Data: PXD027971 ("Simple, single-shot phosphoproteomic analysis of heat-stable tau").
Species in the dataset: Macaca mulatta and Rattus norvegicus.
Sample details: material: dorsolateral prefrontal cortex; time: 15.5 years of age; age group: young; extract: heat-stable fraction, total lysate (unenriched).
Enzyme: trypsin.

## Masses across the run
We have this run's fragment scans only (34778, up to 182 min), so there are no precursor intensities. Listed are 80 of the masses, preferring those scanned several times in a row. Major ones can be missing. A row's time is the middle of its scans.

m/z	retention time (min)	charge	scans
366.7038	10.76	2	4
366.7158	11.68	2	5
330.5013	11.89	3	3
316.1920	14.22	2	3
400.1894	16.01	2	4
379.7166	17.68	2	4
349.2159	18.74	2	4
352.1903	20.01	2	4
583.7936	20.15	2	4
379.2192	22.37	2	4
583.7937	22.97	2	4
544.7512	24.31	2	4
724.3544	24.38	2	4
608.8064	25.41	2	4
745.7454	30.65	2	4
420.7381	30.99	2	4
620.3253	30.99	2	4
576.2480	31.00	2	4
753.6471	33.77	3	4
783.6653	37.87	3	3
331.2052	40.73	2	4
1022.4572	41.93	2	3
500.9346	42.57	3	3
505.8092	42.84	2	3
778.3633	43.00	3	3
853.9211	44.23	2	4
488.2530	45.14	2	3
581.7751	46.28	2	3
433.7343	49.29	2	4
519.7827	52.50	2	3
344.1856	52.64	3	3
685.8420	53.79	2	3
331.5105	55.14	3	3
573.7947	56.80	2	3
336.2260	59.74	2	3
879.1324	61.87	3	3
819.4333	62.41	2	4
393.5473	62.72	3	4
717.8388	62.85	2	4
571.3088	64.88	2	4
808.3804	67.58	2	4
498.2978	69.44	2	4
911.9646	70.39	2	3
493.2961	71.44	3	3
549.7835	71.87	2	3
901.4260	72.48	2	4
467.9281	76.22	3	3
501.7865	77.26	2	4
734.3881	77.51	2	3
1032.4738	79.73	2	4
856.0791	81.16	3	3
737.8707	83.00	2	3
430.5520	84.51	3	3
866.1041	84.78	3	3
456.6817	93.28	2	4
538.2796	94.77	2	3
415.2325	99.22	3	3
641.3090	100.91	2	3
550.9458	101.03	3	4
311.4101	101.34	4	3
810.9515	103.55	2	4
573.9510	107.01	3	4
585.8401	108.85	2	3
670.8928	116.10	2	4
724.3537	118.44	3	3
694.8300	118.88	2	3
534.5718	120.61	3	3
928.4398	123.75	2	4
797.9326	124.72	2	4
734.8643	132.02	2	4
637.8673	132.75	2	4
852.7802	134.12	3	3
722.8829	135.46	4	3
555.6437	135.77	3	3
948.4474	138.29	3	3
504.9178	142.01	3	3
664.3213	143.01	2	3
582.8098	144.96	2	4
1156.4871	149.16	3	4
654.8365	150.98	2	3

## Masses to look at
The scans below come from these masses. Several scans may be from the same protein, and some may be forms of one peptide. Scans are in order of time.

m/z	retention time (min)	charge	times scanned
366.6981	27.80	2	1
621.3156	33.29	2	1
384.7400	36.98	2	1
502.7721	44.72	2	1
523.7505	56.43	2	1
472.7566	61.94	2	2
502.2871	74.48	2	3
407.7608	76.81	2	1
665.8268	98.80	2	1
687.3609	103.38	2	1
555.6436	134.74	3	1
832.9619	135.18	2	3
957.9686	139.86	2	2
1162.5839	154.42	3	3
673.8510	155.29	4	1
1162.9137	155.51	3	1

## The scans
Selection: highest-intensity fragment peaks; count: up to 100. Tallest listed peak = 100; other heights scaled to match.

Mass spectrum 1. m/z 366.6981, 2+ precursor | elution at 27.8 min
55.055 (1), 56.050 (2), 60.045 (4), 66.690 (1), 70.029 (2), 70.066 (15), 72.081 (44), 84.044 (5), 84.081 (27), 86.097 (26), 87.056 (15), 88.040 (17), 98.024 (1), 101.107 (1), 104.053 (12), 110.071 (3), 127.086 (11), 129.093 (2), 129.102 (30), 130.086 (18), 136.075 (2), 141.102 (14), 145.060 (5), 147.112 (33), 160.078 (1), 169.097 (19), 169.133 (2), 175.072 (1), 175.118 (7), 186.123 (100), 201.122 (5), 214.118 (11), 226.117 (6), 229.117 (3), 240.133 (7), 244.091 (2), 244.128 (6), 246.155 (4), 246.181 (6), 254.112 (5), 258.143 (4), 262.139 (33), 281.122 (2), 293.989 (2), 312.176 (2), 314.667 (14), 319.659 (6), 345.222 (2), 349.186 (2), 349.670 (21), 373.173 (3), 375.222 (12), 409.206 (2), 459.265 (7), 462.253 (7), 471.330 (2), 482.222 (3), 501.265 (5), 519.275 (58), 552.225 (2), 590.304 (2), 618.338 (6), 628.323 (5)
Possible identities: {"NVGSLDK": "99%"}
From: Iron-sulfur cluster assembly enzyme ISCU (ISCU, A0A1D5RCM1)
Explained peaks:
  147.112 y1
  262.139 y2
  375.222 y3
  462.253 y4
  519.275 y5
  618.338 y6
  214.118 b2
  129.102 y1-H2O
  130.086 y1-NH3
  244.128 y2-H2O
  501.265 y5-H2O
  254.112 b3-NH3
  87.056 a1
  186.123 a2
  145.060 internal GS
  201.122 internal SL
  229.117 internal LD
  240.133 internal GSL-H2O
  258.143 internal GSL
  373.173 internal GSLD
  60.045 S immonium
  72.081 V immonium
  84.081 K-NH3 immonium
  86.097 L/I immonium
  88.040 D immonium
  101.107 K immonium

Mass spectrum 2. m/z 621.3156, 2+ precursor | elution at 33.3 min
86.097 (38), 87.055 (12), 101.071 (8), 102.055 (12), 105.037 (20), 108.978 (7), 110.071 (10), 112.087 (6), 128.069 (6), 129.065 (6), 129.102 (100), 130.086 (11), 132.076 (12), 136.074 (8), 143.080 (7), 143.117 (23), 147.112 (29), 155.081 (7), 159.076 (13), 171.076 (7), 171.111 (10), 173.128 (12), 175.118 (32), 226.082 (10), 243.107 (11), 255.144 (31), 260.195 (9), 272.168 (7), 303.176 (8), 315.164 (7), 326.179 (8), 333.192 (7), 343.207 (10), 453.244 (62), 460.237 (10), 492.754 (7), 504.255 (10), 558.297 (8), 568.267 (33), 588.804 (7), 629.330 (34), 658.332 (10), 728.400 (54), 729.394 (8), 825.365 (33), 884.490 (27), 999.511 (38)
Possible identities: {"AGGGSPSLGPASGAR": "70%", "another sequence or form": "30%"}
From: Adaptor related protein complex 4 subunit mu 1 (AP4M1, F6YHJ2), if the peptide is right
Explained peaks:
  175.118 y1
  303.176 y3
  558.297 y6
  728.400 y8
  999.511 y11
  129.065 b2
  243.107 b4
  101.071 a2
  86.097 L/I immonium
  112.087 R-NH3 immonium

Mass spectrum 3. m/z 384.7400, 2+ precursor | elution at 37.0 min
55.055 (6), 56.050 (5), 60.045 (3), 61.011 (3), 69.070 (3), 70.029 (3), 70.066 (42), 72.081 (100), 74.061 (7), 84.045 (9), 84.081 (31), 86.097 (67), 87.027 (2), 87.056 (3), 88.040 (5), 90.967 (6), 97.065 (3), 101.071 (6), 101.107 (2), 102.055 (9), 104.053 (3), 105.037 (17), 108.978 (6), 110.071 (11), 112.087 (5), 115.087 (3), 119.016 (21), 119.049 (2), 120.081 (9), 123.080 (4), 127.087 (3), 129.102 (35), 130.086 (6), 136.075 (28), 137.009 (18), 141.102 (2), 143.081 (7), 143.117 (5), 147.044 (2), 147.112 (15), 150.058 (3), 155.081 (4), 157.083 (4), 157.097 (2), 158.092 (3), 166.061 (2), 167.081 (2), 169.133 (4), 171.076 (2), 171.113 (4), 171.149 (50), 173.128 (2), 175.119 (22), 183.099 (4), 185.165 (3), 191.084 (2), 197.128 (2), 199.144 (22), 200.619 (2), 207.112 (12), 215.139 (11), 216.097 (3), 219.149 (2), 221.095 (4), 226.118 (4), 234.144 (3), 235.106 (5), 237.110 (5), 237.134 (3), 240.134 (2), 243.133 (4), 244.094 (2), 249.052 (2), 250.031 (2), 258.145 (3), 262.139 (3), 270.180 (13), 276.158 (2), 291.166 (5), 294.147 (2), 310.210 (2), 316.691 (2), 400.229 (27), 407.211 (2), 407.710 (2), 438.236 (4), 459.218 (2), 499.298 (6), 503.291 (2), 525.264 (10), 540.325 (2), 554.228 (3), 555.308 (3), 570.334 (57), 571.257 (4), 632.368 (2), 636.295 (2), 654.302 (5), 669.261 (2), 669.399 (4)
Possible identities: {"VVAVPQR": "95%"}
From: Mitochondrial proton/calcium exchanger protein (LETM1, H9FUB2)
Explained peaks:
  175.119 y1
  400.229 y3
  499.298 y4
  570.334 y5
  669.399 y6
  199.144 b2
  270.180 b3
  158.092 y1-NH3
  171.149 a2
  70.066 P immonium
  72.081 V immonium
  84.045 Q-NH3 immonium
  101.071 Q immonium
  112.087 R-NH3 immonium

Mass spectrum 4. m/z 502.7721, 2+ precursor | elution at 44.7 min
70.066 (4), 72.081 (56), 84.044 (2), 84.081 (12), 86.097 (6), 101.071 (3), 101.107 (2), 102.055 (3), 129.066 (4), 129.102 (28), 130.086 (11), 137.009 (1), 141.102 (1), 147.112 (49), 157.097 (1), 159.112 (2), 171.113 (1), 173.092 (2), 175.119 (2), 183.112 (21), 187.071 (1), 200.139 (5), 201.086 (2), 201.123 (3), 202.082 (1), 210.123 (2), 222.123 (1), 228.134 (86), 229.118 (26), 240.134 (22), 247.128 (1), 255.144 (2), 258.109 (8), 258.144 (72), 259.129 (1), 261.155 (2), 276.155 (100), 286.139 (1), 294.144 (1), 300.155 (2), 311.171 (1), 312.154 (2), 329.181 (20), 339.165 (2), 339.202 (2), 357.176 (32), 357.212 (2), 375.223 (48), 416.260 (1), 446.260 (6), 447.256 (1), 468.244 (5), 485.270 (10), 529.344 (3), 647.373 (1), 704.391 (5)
Possible identities: {"GGSVGSLSVNK": "85%", "another sequence or form": "15%"}
From: Coiled-coil domain containing 136 (EGK_14114, G7MMB4)
Explained peaks:
  147.112 y1
  261.155 y2
  447.256 y4
  647.373 y6
  704.391 y7
  202.082 b3
  129.102 y1-H2O
  130.086 y1-NH3
  72.081 V immonium
  84.081 K-NH3 immonium
  86.097 L/I immonium
  101.107 K immonium

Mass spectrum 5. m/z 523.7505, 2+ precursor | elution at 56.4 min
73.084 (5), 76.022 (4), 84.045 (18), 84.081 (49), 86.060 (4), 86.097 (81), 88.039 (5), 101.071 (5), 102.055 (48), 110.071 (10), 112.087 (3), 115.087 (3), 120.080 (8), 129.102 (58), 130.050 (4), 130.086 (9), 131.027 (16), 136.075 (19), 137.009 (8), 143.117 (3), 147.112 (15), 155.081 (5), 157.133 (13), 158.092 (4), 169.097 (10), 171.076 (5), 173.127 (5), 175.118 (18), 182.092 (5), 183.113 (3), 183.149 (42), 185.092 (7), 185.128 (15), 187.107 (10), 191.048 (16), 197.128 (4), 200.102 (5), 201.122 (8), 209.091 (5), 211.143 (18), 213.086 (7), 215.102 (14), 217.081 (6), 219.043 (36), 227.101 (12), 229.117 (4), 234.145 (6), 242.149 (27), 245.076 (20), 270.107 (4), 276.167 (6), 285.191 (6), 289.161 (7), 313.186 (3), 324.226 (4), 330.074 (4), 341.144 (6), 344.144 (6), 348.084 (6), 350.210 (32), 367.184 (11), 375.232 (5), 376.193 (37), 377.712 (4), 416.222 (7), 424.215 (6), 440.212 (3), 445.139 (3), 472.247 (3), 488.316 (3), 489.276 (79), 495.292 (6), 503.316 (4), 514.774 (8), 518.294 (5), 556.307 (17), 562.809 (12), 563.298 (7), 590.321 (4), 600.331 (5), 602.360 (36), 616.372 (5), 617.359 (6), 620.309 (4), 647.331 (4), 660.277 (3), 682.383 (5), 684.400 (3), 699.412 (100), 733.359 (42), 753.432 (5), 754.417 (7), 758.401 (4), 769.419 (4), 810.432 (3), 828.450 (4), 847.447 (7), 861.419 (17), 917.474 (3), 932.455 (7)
Possible identities: {"CDEPILSNR": "99%"}
From: Phosphatidylethanolamine-binding protein 1 (PEBP1, A0A1D5QFC1)
Explained peaks:
  175.118 y1
  289.161 y2
  376.193 y3
  489.276 y4
  602.360 y5
  699.412 y6
  350.210 y6 2+
  828.450 y7
  472.247 y8 2+
  219.043 b2
  348.084 b3
  445.139 b4
  158.092 y1-NH3
  682.383 y6-NH3
  330.074 b3-H2O
  76.022 a1
  191.048 a2
  324.226 internal PIL
  84.045 E-H2O immonium
  86.097 L/I immonium
  88.039 D immonium
  102.055 E immonium
  112.087 R-NH3 immonium

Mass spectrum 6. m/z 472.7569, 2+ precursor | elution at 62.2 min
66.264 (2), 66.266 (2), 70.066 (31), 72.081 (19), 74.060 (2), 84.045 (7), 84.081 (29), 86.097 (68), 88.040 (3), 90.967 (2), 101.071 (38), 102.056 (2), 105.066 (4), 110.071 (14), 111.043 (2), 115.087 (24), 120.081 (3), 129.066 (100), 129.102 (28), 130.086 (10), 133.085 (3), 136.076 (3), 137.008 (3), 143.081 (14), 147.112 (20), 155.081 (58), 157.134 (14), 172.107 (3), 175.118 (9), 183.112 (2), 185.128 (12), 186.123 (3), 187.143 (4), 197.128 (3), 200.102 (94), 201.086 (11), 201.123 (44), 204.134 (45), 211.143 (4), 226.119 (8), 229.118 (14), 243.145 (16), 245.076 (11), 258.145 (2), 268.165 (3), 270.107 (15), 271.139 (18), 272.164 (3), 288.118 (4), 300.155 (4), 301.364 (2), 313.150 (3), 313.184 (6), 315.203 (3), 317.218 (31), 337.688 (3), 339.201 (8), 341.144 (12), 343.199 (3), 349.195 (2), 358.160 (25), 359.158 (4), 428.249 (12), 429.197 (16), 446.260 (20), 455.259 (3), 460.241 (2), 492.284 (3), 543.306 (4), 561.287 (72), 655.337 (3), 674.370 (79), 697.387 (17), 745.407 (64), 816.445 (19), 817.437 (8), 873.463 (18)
Possible identities: {"AGAALDELGK": "99%"}
From: Phosphatidylethanolamine-binding protein 1 (PEBP1, A0A1D5QFC1)
Explained peaks:
  147.112 y1
  204.134 y2
  317.218 y3
  446.260 y4
  561.287 y5
  674.370 y6
  337.688 y6 2+
  745.407 y7
  816.445 y8
  873.463 y9
  129.066 b2
  200.102 b3
  271.139 b4
  129.102 y1-H2O
  130.086 y1-NH3
  186.123 y2-H2O
  428.249 y4-H2O
  101.071 a2
  172.107 a3
  243.145 a4
  115.087 internal AA-CO
  143.081 internal AA
  157.134 internal AL-CO
  185.128 internal AL
  201.123 internal LD-CO
  229.118 internal LD
  245.076 internal DE
  300.155 internal ALD
  313.184 internal GAAL
  358.160 internal LDE
  429.197 internal ALDE
  84.045 E-H2O immonium
  84.081 K-NH3 immonium
  86.097 L/I immonium
  88.040 D immonium
  102.056 E immonium

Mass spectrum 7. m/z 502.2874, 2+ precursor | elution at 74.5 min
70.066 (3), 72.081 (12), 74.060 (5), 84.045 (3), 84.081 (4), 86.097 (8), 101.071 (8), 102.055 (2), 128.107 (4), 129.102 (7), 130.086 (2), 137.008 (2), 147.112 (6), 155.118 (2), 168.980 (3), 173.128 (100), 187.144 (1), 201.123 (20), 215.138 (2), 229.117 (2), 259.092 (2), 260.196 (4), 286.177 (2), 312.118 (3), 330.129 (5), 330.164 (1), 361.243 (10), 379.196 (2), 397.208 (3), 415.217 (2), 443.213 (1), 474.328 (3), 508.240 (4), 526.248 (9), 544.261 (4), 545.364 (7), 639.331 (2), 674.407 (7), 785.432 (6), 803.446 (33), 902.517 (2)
Possible identities: {"TVEEALTIK": "99%"}
From: Iron-sulfur cluster assembly enzyme ISCU (ISCU, A0A1D5RCM1)
Explained peaks:
  147.112 y1
  260.196 y2
  361.243 y3
  474.328 y4
  545.364 y5
  674.407 y6
  803.446 y7
  902.517 y8
  201.123 b2
  330.164 b3
  129.102 y1-H2O
  130.086 y1-NH3
  785.432 y7-H2O
  74.060 a1
  173.128 a2
  187.144 internal LT-CO
  215.138 internal LT
  229.117 internal VE
  259.092 internal EE
  286.177 internal ALT
  312.118 internal EEA-H2O
  330.129 internal EEA
  415.217 internal EALT
  443.213 internal EEAL
  72.081 V immonium
  84.045 E-H2O immonium
  84.081 K-NH3 immonium
  86.097 L/I immonium
  102.055 E immonium

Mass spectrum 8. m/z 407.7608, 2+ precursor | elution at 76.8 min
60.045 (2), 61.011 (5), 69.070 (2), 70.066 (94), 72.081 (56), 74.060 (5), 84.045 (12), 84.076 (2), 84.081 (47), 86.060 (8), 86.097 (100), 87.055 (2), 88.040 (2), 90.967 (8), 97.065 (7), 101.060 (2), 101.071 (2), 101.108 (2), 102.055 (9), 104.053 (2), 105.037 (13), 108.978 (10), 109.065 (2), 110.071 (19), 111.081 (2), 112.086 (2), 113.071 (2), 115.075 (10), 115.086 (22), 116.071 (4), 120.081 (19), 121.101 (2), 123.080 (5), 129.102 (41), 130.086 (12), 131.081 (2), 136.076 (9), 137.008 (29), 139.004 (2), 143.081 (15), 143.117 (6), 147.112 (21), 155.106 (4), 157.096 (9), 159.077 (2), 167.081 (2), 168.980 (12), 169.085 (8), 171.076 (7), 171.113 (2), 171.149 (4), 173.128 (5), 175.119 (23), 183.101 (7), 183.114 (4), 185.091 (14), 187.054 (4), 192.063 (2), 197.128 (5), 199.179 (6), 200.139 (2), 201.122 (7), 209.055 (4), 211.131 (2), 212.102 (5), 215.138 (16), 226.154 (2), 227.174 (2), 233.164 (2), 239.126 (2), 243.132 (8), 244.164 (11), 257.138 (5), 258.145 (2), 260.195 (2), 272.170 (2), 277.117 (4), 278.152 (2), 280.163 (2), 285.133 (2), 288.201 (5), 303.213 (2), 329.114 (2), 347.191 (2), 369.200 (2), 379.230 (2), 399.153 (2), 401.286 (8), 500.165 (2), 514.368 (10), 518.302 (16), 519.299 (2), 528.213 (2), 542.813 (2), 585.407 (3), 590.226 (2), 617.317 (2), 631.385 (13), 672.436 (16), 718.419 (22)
Possible identities: {"AASALLLR": "99%"}
From: Iron-sulfur cluster assembly enzyme ISCU (ISCU, A0A1D5RCM1)
Explained peaks:
  175.119 y1
  288.201 y2
  401.286 y3
  514.368 y4
  585.407 y5
  672.436 y6
  143.081 b2
  212.102 b3-H2O
  115.086 a2
  60.045 S immonium
  86.097 L/I immonium
  112.086 R-NH3 immonium

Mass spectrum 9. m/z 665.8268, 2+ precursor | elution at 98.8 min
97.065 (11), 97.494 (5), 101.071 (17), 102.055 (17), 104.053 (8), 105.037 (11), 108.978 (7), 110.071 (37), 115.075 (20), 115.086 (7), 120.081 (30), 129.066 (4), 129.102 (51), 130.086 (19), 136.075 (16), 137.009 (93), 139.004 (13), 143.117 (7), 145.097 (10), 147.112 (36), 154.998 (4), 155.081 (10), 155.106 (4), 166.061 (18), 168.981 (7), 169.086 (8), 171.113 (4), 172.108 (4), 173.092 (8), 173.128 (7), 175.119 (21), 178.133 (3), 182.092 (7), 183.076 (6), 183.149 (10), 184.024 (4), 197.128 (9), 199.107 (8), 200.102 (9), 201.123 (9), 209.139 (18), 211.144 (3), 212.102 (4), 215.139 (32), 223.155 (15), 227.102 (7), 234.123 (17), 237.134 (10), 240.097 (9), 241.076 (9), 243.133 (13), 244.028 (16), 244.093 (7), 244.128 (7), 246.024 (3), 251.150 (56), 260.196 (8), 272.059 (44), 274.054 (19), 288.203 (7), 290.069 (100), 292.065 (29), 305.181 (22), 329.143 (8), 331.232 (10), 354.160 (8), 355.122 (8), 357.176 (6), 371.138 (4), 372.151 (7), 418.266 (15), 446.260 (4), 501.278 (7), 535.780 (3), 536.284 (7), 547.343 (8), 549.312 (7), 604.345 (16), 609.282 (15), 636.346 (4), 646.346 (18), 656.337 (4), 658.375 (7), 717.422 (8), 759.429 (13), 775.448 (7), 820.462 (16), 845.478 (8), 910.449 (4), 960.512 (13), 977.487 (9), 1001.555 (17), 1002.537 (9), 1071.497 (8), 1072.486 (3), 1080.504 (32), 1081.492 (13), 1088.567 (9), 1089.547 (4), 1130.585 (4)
Possible identities: {"LHCSMLAEDAIK": "99%"}
From: Iron-sulfur cluster assembly enzyme ISCU (ISCU, A0A1D5RCM1)
Explained peaks:
  147.112 y1
  260.196 y2
  331.232 y3
  446.260 y4
  646.346 y6
  759.429 y7
  977.487 y9
  1080.504 y10
  609.282 y11 2+
  251.150 b2
  354.160 b3
  129.102 y1-H2O
  130.086 y1-NH3
  223.155 a2
  102.055 E immonium
  104.053 M immonium
  110.071 H immonium

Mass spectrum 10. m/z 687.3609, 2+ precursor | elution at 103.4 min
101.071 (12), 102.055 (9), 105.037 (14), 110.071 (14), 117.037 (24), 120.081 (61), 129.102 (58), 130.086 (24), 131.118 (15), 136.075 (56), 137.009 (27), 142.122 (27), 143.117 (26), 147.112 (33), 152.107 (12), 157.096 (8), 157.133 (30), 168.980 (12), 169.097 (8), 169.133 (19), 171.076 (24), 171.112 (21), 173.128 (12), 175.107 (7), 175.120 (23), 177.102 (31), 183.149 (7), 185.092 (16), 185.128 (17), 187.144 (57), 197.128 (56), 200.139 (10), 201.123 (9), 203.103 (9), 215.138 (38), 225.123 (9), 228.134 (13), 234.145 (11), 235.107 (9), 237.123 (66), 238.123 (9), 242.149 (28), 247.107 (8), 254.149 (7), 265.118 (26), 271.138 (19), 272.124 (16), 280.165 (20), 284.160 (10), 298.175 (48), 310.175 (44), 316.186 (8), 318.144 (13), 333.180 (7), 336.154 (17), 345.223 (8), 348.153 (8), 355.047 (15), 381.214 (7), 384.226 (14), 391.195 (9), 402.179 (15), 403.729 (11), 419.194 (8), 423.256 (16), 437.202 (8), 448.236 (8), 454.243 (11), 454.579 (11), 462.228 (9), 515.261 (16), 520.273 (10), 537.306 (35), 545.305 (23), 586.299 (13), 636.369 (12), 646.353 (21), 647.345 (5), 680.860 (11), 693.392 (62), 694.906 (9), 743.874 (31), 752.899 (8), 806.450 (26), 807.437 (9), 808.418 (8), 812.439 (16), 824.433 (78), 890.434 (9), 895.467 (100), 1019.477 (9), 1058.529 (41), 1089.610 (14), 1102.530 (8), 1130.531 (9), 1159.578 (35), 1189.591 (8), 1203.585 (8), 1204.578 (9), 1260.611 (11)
Possible identities: {"LTTYAMGVNIYK": "99%"}
From: Large ribosomal subunit protein mL54 (MRPL54, I2CY71)
Explained peaks:
  147.112 y1
  310.175 y2
  423.256 y3
  537.306 y4
  636.369 y5
  693.392 y6
  824.433 y7
  895.467 y8
  448.236 y8 2+
  1058.529 y9
  1159.578 y10
  215.138 b2
  316.186 b3
  129.102 y1-H2O
  130.086 y1-NH3
  520.273 y4-NH3
  197.128 b2-H2O
  298.175 b3-H2O
  187.144 a2
  271.138 internal GVN
  318.144 internal TYA-H2O
  336.154 internal TYA
  391.195 internal NIY
  402.179 internal MGVN
  437.202 internal TTYA
  136.075 Y immonium

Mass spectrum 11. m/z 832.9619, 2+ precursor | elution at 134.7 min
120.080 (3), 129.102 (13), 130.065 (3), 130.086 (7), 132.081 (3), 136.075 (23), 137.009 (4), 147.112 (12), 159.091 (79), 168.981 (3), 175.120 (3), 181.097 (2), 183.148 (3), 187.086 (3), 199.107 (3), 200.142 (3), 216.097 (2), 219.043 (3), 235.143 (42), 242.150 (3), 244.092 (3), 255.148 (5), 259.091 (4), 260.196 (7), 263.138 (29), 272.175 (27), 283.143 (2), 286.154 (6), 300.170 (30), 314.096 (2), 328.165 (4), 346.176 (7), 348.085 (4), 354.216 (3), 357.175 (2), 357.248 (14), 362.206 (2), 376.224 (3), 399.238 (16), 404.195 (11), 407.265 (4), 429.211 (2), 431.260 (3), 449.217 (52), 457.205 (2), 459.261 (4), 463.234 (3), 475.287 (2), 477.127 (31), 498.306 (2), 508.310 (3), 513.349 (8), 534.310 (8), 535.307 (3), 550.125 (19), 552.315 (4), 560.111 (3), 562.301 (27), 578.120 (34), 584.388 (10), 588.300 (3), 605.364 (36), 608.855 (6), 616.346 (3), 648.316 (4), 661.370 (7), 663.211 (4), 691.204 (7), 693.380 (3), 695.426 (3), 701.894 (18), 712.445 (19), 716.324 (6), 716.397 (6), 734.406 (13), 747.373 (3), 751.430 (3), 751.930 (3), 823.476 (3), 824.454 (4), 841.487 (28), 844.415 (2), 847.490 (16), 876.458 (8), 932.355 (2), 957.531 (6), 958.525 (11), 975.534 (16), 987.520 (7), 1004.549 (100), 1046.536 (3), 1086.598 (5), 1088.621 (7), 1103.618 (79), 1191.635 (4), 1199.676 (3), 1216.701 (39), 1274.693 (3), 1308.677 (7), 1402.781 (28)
Possible identities: {"YVWLVYEQARPLK": "99%"}
From: Phosphatidylethanolamine-binding protein 1 (PEBP1, A0A1D5QFC1)
Explained peaks:
  147.112 y1
  260.196 y2
  357.248 y3
  513.349 y4
  584.388 y5
  712.445 y6
  841.487 y7
  1004.549 y8
  1103.618 y9
  552.315 y9 2+
  1216.701 y10
  608.855 y10 2+
  1402.781 y11
  701.894 y11 2+
  751.430 y12 2+
  263.138 b2
  449.217 b3
  562.301 b4
  661.370 b5
  1308.677 b10
  129.102 y1-H2O
  130.086 y1-NH3
  823.476 y7-H2O
  987.520 y8-NH3
  1086.598 y9-NH3
  1199.676 y10-NH3
  693.380 y11-NH3 2+
  235.143 a2
  534.310 a4
  824.454 prec-NH3 2+
  272.175 internal WL-CO
  286.154 internal VW
  300.170 internal WL
  376.224 internal LVY
  399.238 internal VWL
  498.306 internal VWLV
  136.075 Y immonium
  159.091 W immonium
  751.930 y12 2+ isotope

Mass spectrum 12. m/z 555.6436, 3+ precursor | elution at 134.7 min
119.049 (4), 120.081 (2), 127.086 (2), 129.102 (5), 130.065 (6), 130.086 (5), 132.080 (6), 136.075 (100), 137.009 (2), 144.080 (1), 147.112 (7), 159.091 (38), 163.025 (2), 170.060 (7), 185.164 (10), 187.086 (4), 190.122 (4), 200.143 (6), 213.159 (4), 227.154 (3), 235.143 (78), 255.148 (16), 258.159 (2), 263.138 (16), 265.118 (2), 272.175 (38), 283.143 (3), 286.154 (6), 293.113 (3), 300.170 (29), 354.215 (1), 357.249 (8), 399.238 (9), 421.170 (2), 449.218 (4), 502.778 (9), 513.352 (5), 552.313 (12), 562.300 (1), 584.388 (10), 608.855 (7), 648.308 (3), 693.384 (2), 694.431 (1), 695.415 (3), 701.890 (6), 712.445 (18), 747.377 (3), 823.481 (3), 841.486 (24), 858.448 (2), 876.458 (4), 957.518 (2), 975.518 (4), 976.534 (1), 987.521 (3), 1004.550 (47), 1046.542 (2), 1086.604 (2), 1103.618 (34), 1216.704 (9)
Same neutral mass as scan 11, in a different charge state and at about the same time. Recurring here: scan 11's y6, y7, y8, y9, y9 2+, y10, y10 2+ and y11 2+.
Possible identities: {"YVWLVYEQARPLK": "99%"}
From: Phosphatidylethanolamine-binding protein 1 (PEBP1, A0A1D5QFC1)
Explained peaks:
  147.112 y1
  357.249 y3
  513.352 y4
  584.388 y5
  712.445 y6
  841.486 y7
  1004.550 y8
  502.778 y8 2+
  1103.618 y9
  552.313 y9 2+
  1216.704 y10
  608.855 y10 2+
  701.890 y11 2+
  263.138 b2
  449.218 b3
  562.300 b4
  129.102 y1-H2O
  130.086 y1-NH3
  695.415 y6-NH3
  823.481 y7-H2O
  987.521 y8-NH3
  693.384 y11-NH3 2+
  235.143 a2
  185.164 internal LV-CO
  213.159 internal LV
  258.159 internal VW-CO
  265.118 internal YE-CO
  272.175 internal WL-CO
  286.154 internal VW
  293.113 internal YE
  300.170 internal WL
  399.238 internal VWL
  421.170 internal YEQ
  136.075 Y immonium
  159.091 W immonium

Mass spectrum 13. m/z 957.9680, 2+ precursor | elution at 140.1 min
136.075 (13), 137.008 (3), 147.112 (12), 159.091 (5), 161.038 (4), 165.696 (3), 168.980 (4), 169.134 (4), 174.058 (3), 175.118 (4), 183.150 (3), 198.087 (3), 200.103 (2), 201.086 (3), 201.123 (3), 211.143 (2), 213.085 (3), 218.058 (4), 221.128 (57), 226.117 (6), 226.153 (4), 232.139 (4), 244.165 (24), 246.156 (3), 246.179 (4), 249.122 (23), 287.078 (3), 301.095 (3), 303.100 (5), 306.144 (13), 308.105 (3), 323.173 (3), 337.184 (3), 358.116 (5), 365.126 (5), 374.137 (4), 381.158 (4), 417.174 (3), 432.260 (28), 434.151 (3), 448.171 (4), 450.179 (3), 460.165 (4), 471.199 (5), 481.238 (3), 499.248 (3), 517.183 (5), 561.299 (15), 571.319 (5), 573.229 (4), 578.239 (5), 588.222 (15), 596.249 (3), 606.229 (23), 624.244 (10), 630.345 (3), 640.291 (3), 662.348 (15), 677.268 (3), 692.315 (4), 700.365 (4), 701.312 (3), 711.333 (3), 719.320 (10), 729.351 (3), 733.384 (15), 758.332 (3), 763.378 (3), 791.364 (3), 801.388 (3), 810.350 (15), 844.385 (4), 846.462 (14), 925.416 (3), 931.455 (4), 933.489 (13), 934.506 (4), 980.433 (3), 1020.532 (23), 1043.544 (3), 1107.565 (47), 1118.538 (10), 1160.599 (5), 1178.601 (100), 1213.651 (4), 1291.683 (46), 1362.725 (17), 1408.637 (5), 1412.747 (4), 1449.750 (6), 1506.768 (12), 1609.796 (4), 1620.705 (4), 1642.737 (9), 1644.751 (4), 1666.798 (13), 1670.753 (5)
Possible identities: {"TFGCGSAIASSSLATEWVK": "99%"}
From: Iron-sulfur cluster assembly enzyme ISCU (ISCU, A0A1D5RCM1)
Explained peaks:
  147.112 y1
  246.179 y2
  432.260 y3
  561.299 y4
  662.348 y5
  733.384 y6
  846.462 y7
  933.489 y8
  1020.532 y9
  1107.565 y10
  1178.601 y11
  1291.683 y12
  1362.725 y13
  1449.750 y14
  1506.768 y15
  1609.796 y16
  1666.798 y17
  249.122 b2
  306.144 b3
  624.244 b7
  1160.599 y11-H2O
  606.229 b7-H2O
  719.320 b8-H2O
  221.128 a2
  596.249 a7
  161.038 internal GC
  201.123 internal SL
  218.058 internal GCG
  308.105 internal FGC
  365.126 internal FGCG
  417.174 internal TEW
  159.091 W immonium

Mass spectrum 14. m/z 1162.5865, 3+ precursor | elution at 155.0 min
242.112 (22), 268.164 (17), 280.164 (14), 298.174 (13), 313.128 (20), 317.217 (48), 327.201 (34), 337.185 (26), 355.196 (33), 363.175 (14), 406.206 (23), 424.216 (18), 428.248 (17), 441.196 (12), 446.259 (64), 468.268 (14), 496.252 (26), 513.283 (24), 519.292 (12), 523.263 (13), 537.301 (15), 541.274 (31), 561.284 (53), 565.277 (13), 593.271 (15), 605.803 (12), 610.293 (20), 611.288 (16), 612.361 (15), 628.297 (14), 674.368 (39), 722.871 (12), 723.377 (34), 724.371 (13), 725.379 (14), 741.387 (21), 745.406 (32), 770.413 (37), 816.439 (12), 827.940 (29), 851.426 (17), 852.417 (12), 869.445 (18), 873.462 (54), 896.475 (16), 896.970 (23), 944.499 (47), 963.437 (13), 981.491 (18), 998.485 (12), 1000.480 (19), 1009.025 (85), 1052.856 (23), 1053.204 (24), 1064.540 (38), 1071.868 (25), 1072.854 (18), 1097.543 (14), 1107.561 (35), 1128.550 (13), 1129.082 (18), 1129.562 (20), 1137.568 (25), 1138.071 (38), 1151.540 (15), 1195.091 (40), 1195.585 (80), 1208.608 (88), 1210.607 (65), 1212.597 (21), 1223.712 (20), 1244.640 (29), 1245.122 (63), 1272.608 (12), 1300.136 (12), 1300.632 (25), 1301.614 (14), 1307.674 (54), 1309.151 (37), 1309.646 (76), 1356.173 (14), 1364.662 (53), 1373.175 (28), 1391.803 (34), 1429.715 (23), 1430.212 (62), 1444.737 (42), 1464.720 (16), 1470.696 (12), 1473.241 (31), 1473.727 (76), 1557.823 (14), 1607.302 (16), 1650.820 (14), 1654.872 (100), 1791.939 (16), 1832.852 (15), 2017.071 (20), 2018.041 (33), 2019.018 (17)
Against scan 6, this peptide measures about 2541.24 Da heavier. Shared peaks include scan 6's y3, y4, y5, y6, y7, y8 and y9.
Possible identities: {"WSGPLSLQEVDEQPQHPLHVTYAGAALDELGK": "99%"}
From: Phosphatidylethanolamine-binding protein 1 (PEBP1, A0A1D5QFC1)
Explained peaks:
  317.217 y3
  446.259 y4
  561.284 y5
  674.368 y6
  745.406 y7
  816.439 y8
  873.462 y9
  944.499 y10
  1107.561 y11
  1208.608 y12
  1307.674 y13
  1444.737 y14
  722.871 y14 2+
  1557.823 y15
  1654.872 y16
  827.940 y16 2+
  1791.939 y17
  896.475 y17 2+
  2017.071 y19
  1009.025 y19 2+
  1137.568 y21 2+
  1195.091 y22 2+
  1244.640 y23 2+
  1309.151 y24 2+
  1373.175 y25 2+
  1429.715 y26 2+
  1473.241 y27 2+
  541.274 b5
  628.297 b6
  741.387 b7
  869.445 b8
  998.485 b9
  1097.543 b10
  1212.597 b11
  428.248 y4-H2O
  770.413 y15-H2O 2+
  1064.540 y20-NH3 2+
  1128.550 y21-H2O 2+
  1300.136 y24-H2O 2+
  1300.632 y24-NH3 2+
  1364.662 y25-NH3 2+
  1464.720 y27-NH3 2+
  313.128 b3-H2O
  523.263 b5-H2O
  610.293 b6-H2O
  723.377 b7-H2O
  851.426 b8-H2O
  852.417 b8-NH3
  513.283 a5
  242.112 internal SGP
  268.164 internal GPL
  280.164 internal PLS-H2O
  298.174 internal PLS
  355.196 internal SGPL
  363.175 internal PQH
  896.970 y17 2+ isotope
  1138.071 y21 2+ isotope
  1195.585 y22 2+ isotope
  1309.646 y24 2+ isotope
  1430.212 y26 2+ isotope

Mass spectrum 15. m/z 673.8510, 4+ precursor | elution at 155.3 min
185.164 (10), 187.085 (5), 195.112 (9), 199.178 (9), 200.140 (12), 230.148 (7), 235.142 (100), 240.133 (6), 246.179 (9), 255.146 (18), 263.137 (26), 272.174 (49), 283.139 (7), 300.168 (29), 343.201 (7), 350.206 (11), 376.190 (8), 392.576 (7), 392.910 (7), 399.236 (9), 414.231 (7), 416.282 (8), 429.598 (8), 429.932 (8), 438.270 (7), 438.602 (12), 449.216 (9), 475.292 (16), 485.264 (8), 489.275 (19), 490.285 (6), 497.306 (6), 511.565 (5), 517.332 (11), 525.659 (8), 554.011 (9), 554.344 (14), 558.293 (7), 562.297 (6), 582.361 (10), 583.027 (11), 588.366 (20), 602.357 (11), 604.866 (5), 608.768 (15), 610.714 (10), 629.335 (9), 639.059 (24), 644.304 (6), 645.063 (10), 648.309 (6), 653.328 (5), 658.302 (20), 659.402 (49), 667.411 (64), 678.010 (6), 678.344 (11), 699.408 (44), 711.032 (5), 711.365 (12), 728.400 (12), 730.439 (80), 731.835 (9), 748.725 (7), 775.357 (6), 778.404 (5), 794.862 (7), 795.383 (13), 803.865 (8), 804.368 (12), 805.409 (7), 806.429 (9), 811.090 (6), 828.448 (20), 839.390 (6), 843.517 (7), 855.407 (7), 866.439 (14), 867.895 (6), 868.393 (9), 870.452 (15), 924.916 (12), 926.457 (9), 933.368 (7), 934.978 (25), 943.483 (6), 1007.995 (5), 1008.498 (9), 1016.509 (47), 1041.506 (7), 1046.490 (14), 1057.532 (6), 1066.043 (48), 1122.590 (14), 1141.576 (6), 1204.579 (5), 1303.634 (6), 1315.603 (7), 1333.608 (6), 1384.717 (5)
Against scan 11, this peptide measures about 1027.47 Da heavier. The peaks in common include that scan's b2, b3 and b4. Shifted by that mass, divided by the ion's charge: scan 11's y3 to 1384.717 (y12 here), y9 2+ to 1066.043 (y18 2+ here), y10 2+ to 1122.590 (y19 2+ here).
Possible identities: {"YVWLVYEQARPLKCDEPILSNR": "99%"}
From: Phosphatidylethanolamine-binding protein 1 (PEBP1, A0A1D5QFC1)
Explained peaks:
  376.190 y3
  489.275 y4
  602.357 y5
  699.408 y6
  350.206 y6 2+
  828.448 y7
  943.483 y8
  1046.490 y9
  1384.717 y12
  806.429 y14 2+
  870.452 y15 2+
  934.978 y16 2+
  1016.509 y17 2+
  678.010 y17 3+
  1066.043 y18 2+
  711.032 y18 3+
  1122.590 y19 2+
  748.725 y19 3+
  263.137 b2
  449.216 b3
  562.297 b4
  926.457 y8-NH3
  1007.995 y17-NH3 2+
  1057.532 y18-NH3 2+
  866.439 b14-H2O 2+
  235.142 a2
  399.236 internal VWL
  678.344 y17 3+ isotope
  711.365 y18 3+ isotope
  1008.498 y17-NH3 2+ isotope

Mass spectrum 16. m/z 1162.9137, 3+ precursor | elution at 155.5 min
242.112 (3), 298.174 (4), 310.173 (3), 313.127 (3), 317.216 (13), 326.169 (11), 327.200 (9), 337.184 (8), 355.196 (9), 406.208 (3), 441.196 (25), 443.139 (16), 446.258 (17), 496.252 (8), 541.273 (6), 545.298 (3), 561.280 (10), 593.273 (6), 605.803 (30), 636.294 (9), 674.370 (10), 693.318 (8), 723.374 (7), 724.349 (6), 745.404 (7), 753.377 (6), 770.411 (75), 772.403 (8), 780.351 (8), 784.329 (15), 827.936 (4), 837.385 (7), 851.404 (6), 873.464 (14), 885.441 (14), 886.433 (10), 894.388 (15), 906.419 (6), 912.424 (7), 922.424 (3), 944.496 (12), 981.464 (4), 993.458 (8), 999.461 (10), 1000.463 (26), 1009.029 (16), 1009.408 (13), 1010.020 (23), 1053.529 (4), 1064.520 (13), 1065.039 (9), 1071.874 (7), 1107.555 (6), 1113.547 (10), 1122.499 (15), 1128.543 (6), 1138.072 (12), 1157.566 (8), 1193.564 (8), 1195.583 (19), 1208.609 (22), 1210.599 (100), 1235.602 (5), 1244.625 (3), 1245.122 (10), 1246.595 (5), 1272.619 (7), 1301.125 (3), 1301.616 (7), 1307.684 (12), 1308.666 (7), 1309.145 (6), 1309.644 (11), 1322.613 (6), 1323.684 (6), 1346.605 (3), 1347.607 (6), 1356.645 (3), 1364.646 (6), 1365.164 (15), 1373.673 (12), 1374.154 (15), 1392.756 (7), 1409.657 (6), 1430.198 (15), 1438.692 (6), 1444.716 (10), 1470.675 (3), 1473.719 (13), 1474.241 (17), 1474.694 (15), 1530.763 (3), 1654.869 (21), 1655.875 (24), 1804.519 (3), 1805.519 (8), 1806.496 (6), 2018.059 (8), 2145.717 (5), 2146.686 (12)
Against scan 14, the neutral mass is about 0.98 Da heavier. Shared peaks include scan 14's y10, y11, y12, y13, y14, y16, y16 2+ and y19 2+. Shifted by that mass, divided by the ion's charge: that scan's y21 2+ to 1138.072, y22 2+ to 1195.583, y23 2+ to 1245.122, y24 2+ to 1309.644, y25 2+ to 1373.673.
Possible identities: {"WSGPLSLQEVDEQ[Deamidated]PQHPLHVTYAGAALDELGK": "85%", "WSGPLSLQ[Deamidated]EVDEQPQHPLHVTYAGAALDELGK": "10%"}
Same sequence; the site is what is uncertain.
From: Phosphatidylethanolamine-binding protein 1 (PEBP1, A0A1D5QFC1)
Explained peaks (top candidate):
  317.216 y3
  446.258 y4
  561.280 y5
  674.370 y6
  745.404 y7
  873.464 y9
  944.496 y10
  1107.555 y11
  1208.609 y12
  1307.684 y13
  1444.716 y14
  1654.869 y16
  827.936 y16 2+
  1009.029 y19 2+
  1138.072 y21 2+
  1195.583 y22 2+
  1245.122 y23 2+
  1309.644 y24 2+
  1373.673 y25 2+
  1430.198 y26 2+
  1473.719 y27 2+
  1071.874 y30 3+
  541.273 b5
  1470.675 b13
  770.411 y15-H2O 2+
  1064.520 y20-H2O 2+
  1065.039 y20-NH3 2+
  1301.125 y24-NH3 2+
  1364.646 y25-H2O 2+
  1365.164 y25-NH3 2+
  313.127 b3-H2O
  723.374 b7-H2O
  981.464 b9-NH3
  242.112 internal SGP
  298.174 internal PLS
  355.196 internal SGPL
  1301.616 y24-NH3 2+ isotope
  1655.875 y16 isotope

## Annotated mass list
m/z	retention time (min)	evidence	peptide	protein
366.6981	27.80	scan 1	NVGSLDK	ISCU
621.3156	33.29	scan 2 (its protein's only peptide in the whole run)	AGGGSPSLGPASGAR (uncertain)	AP4M1, if the peptide is right (rests on one peptide)
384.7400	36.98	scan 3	VVAVPQR	LETM1
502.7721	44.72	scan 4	GGSVGSLSVNK	Coiled-coil domain containing 136 (G7MMB4)
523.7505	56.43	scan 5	CDEPILSNR	PEBP1
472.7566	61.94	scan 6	AGAALDELGK	PEBP1
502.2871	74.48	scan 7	TVEEALTIK	ISCU
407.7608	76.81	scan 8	AASALLLR	ISCU
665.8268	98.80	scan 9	LHCSMLAEDAIK	ISCU
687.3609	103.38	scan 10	LTTYAMGVNIYK	MRPL54
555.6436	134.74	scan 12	YVWLVYEQARPLK	PEBP1
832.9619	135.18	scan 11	YVWLVYEQARPLK	PEBP1
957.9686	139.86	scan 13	TFGCGSAIASSSLATEWVK	ISCU
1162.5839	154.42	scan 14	WSGPLSLQEVDEQPQHPLHVTYAGAALDELGK	PEBP1
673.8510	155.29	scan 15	YVWLVYEQARPLKCDEPILSNR	PEBP1
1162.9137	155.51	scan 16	WSGPLSLQEVDEQ[Deamidated]PQHPLHVTYAGAALDELGK (site uncertain)	PEBP1

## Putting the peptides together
- Scans 1, 7, 8, 9 and 13: 5 peptides of Iron-sulfur cluster assembly enzyme ISCU (ISCU, A0A1D5RCM1). These scans cover residues 12-19, 48-54, 92-110, 113-121 and 136-147 of its 167 residues.
- Scans 5, 6, 11, 12, 14, 15 and 16: 5 peptides of Phosphatidylethanolamine-binding protein 1 (PEBP1, A0A1D5QFC1). These scans cover residues 97-128 and 209-230 of its 276 residues.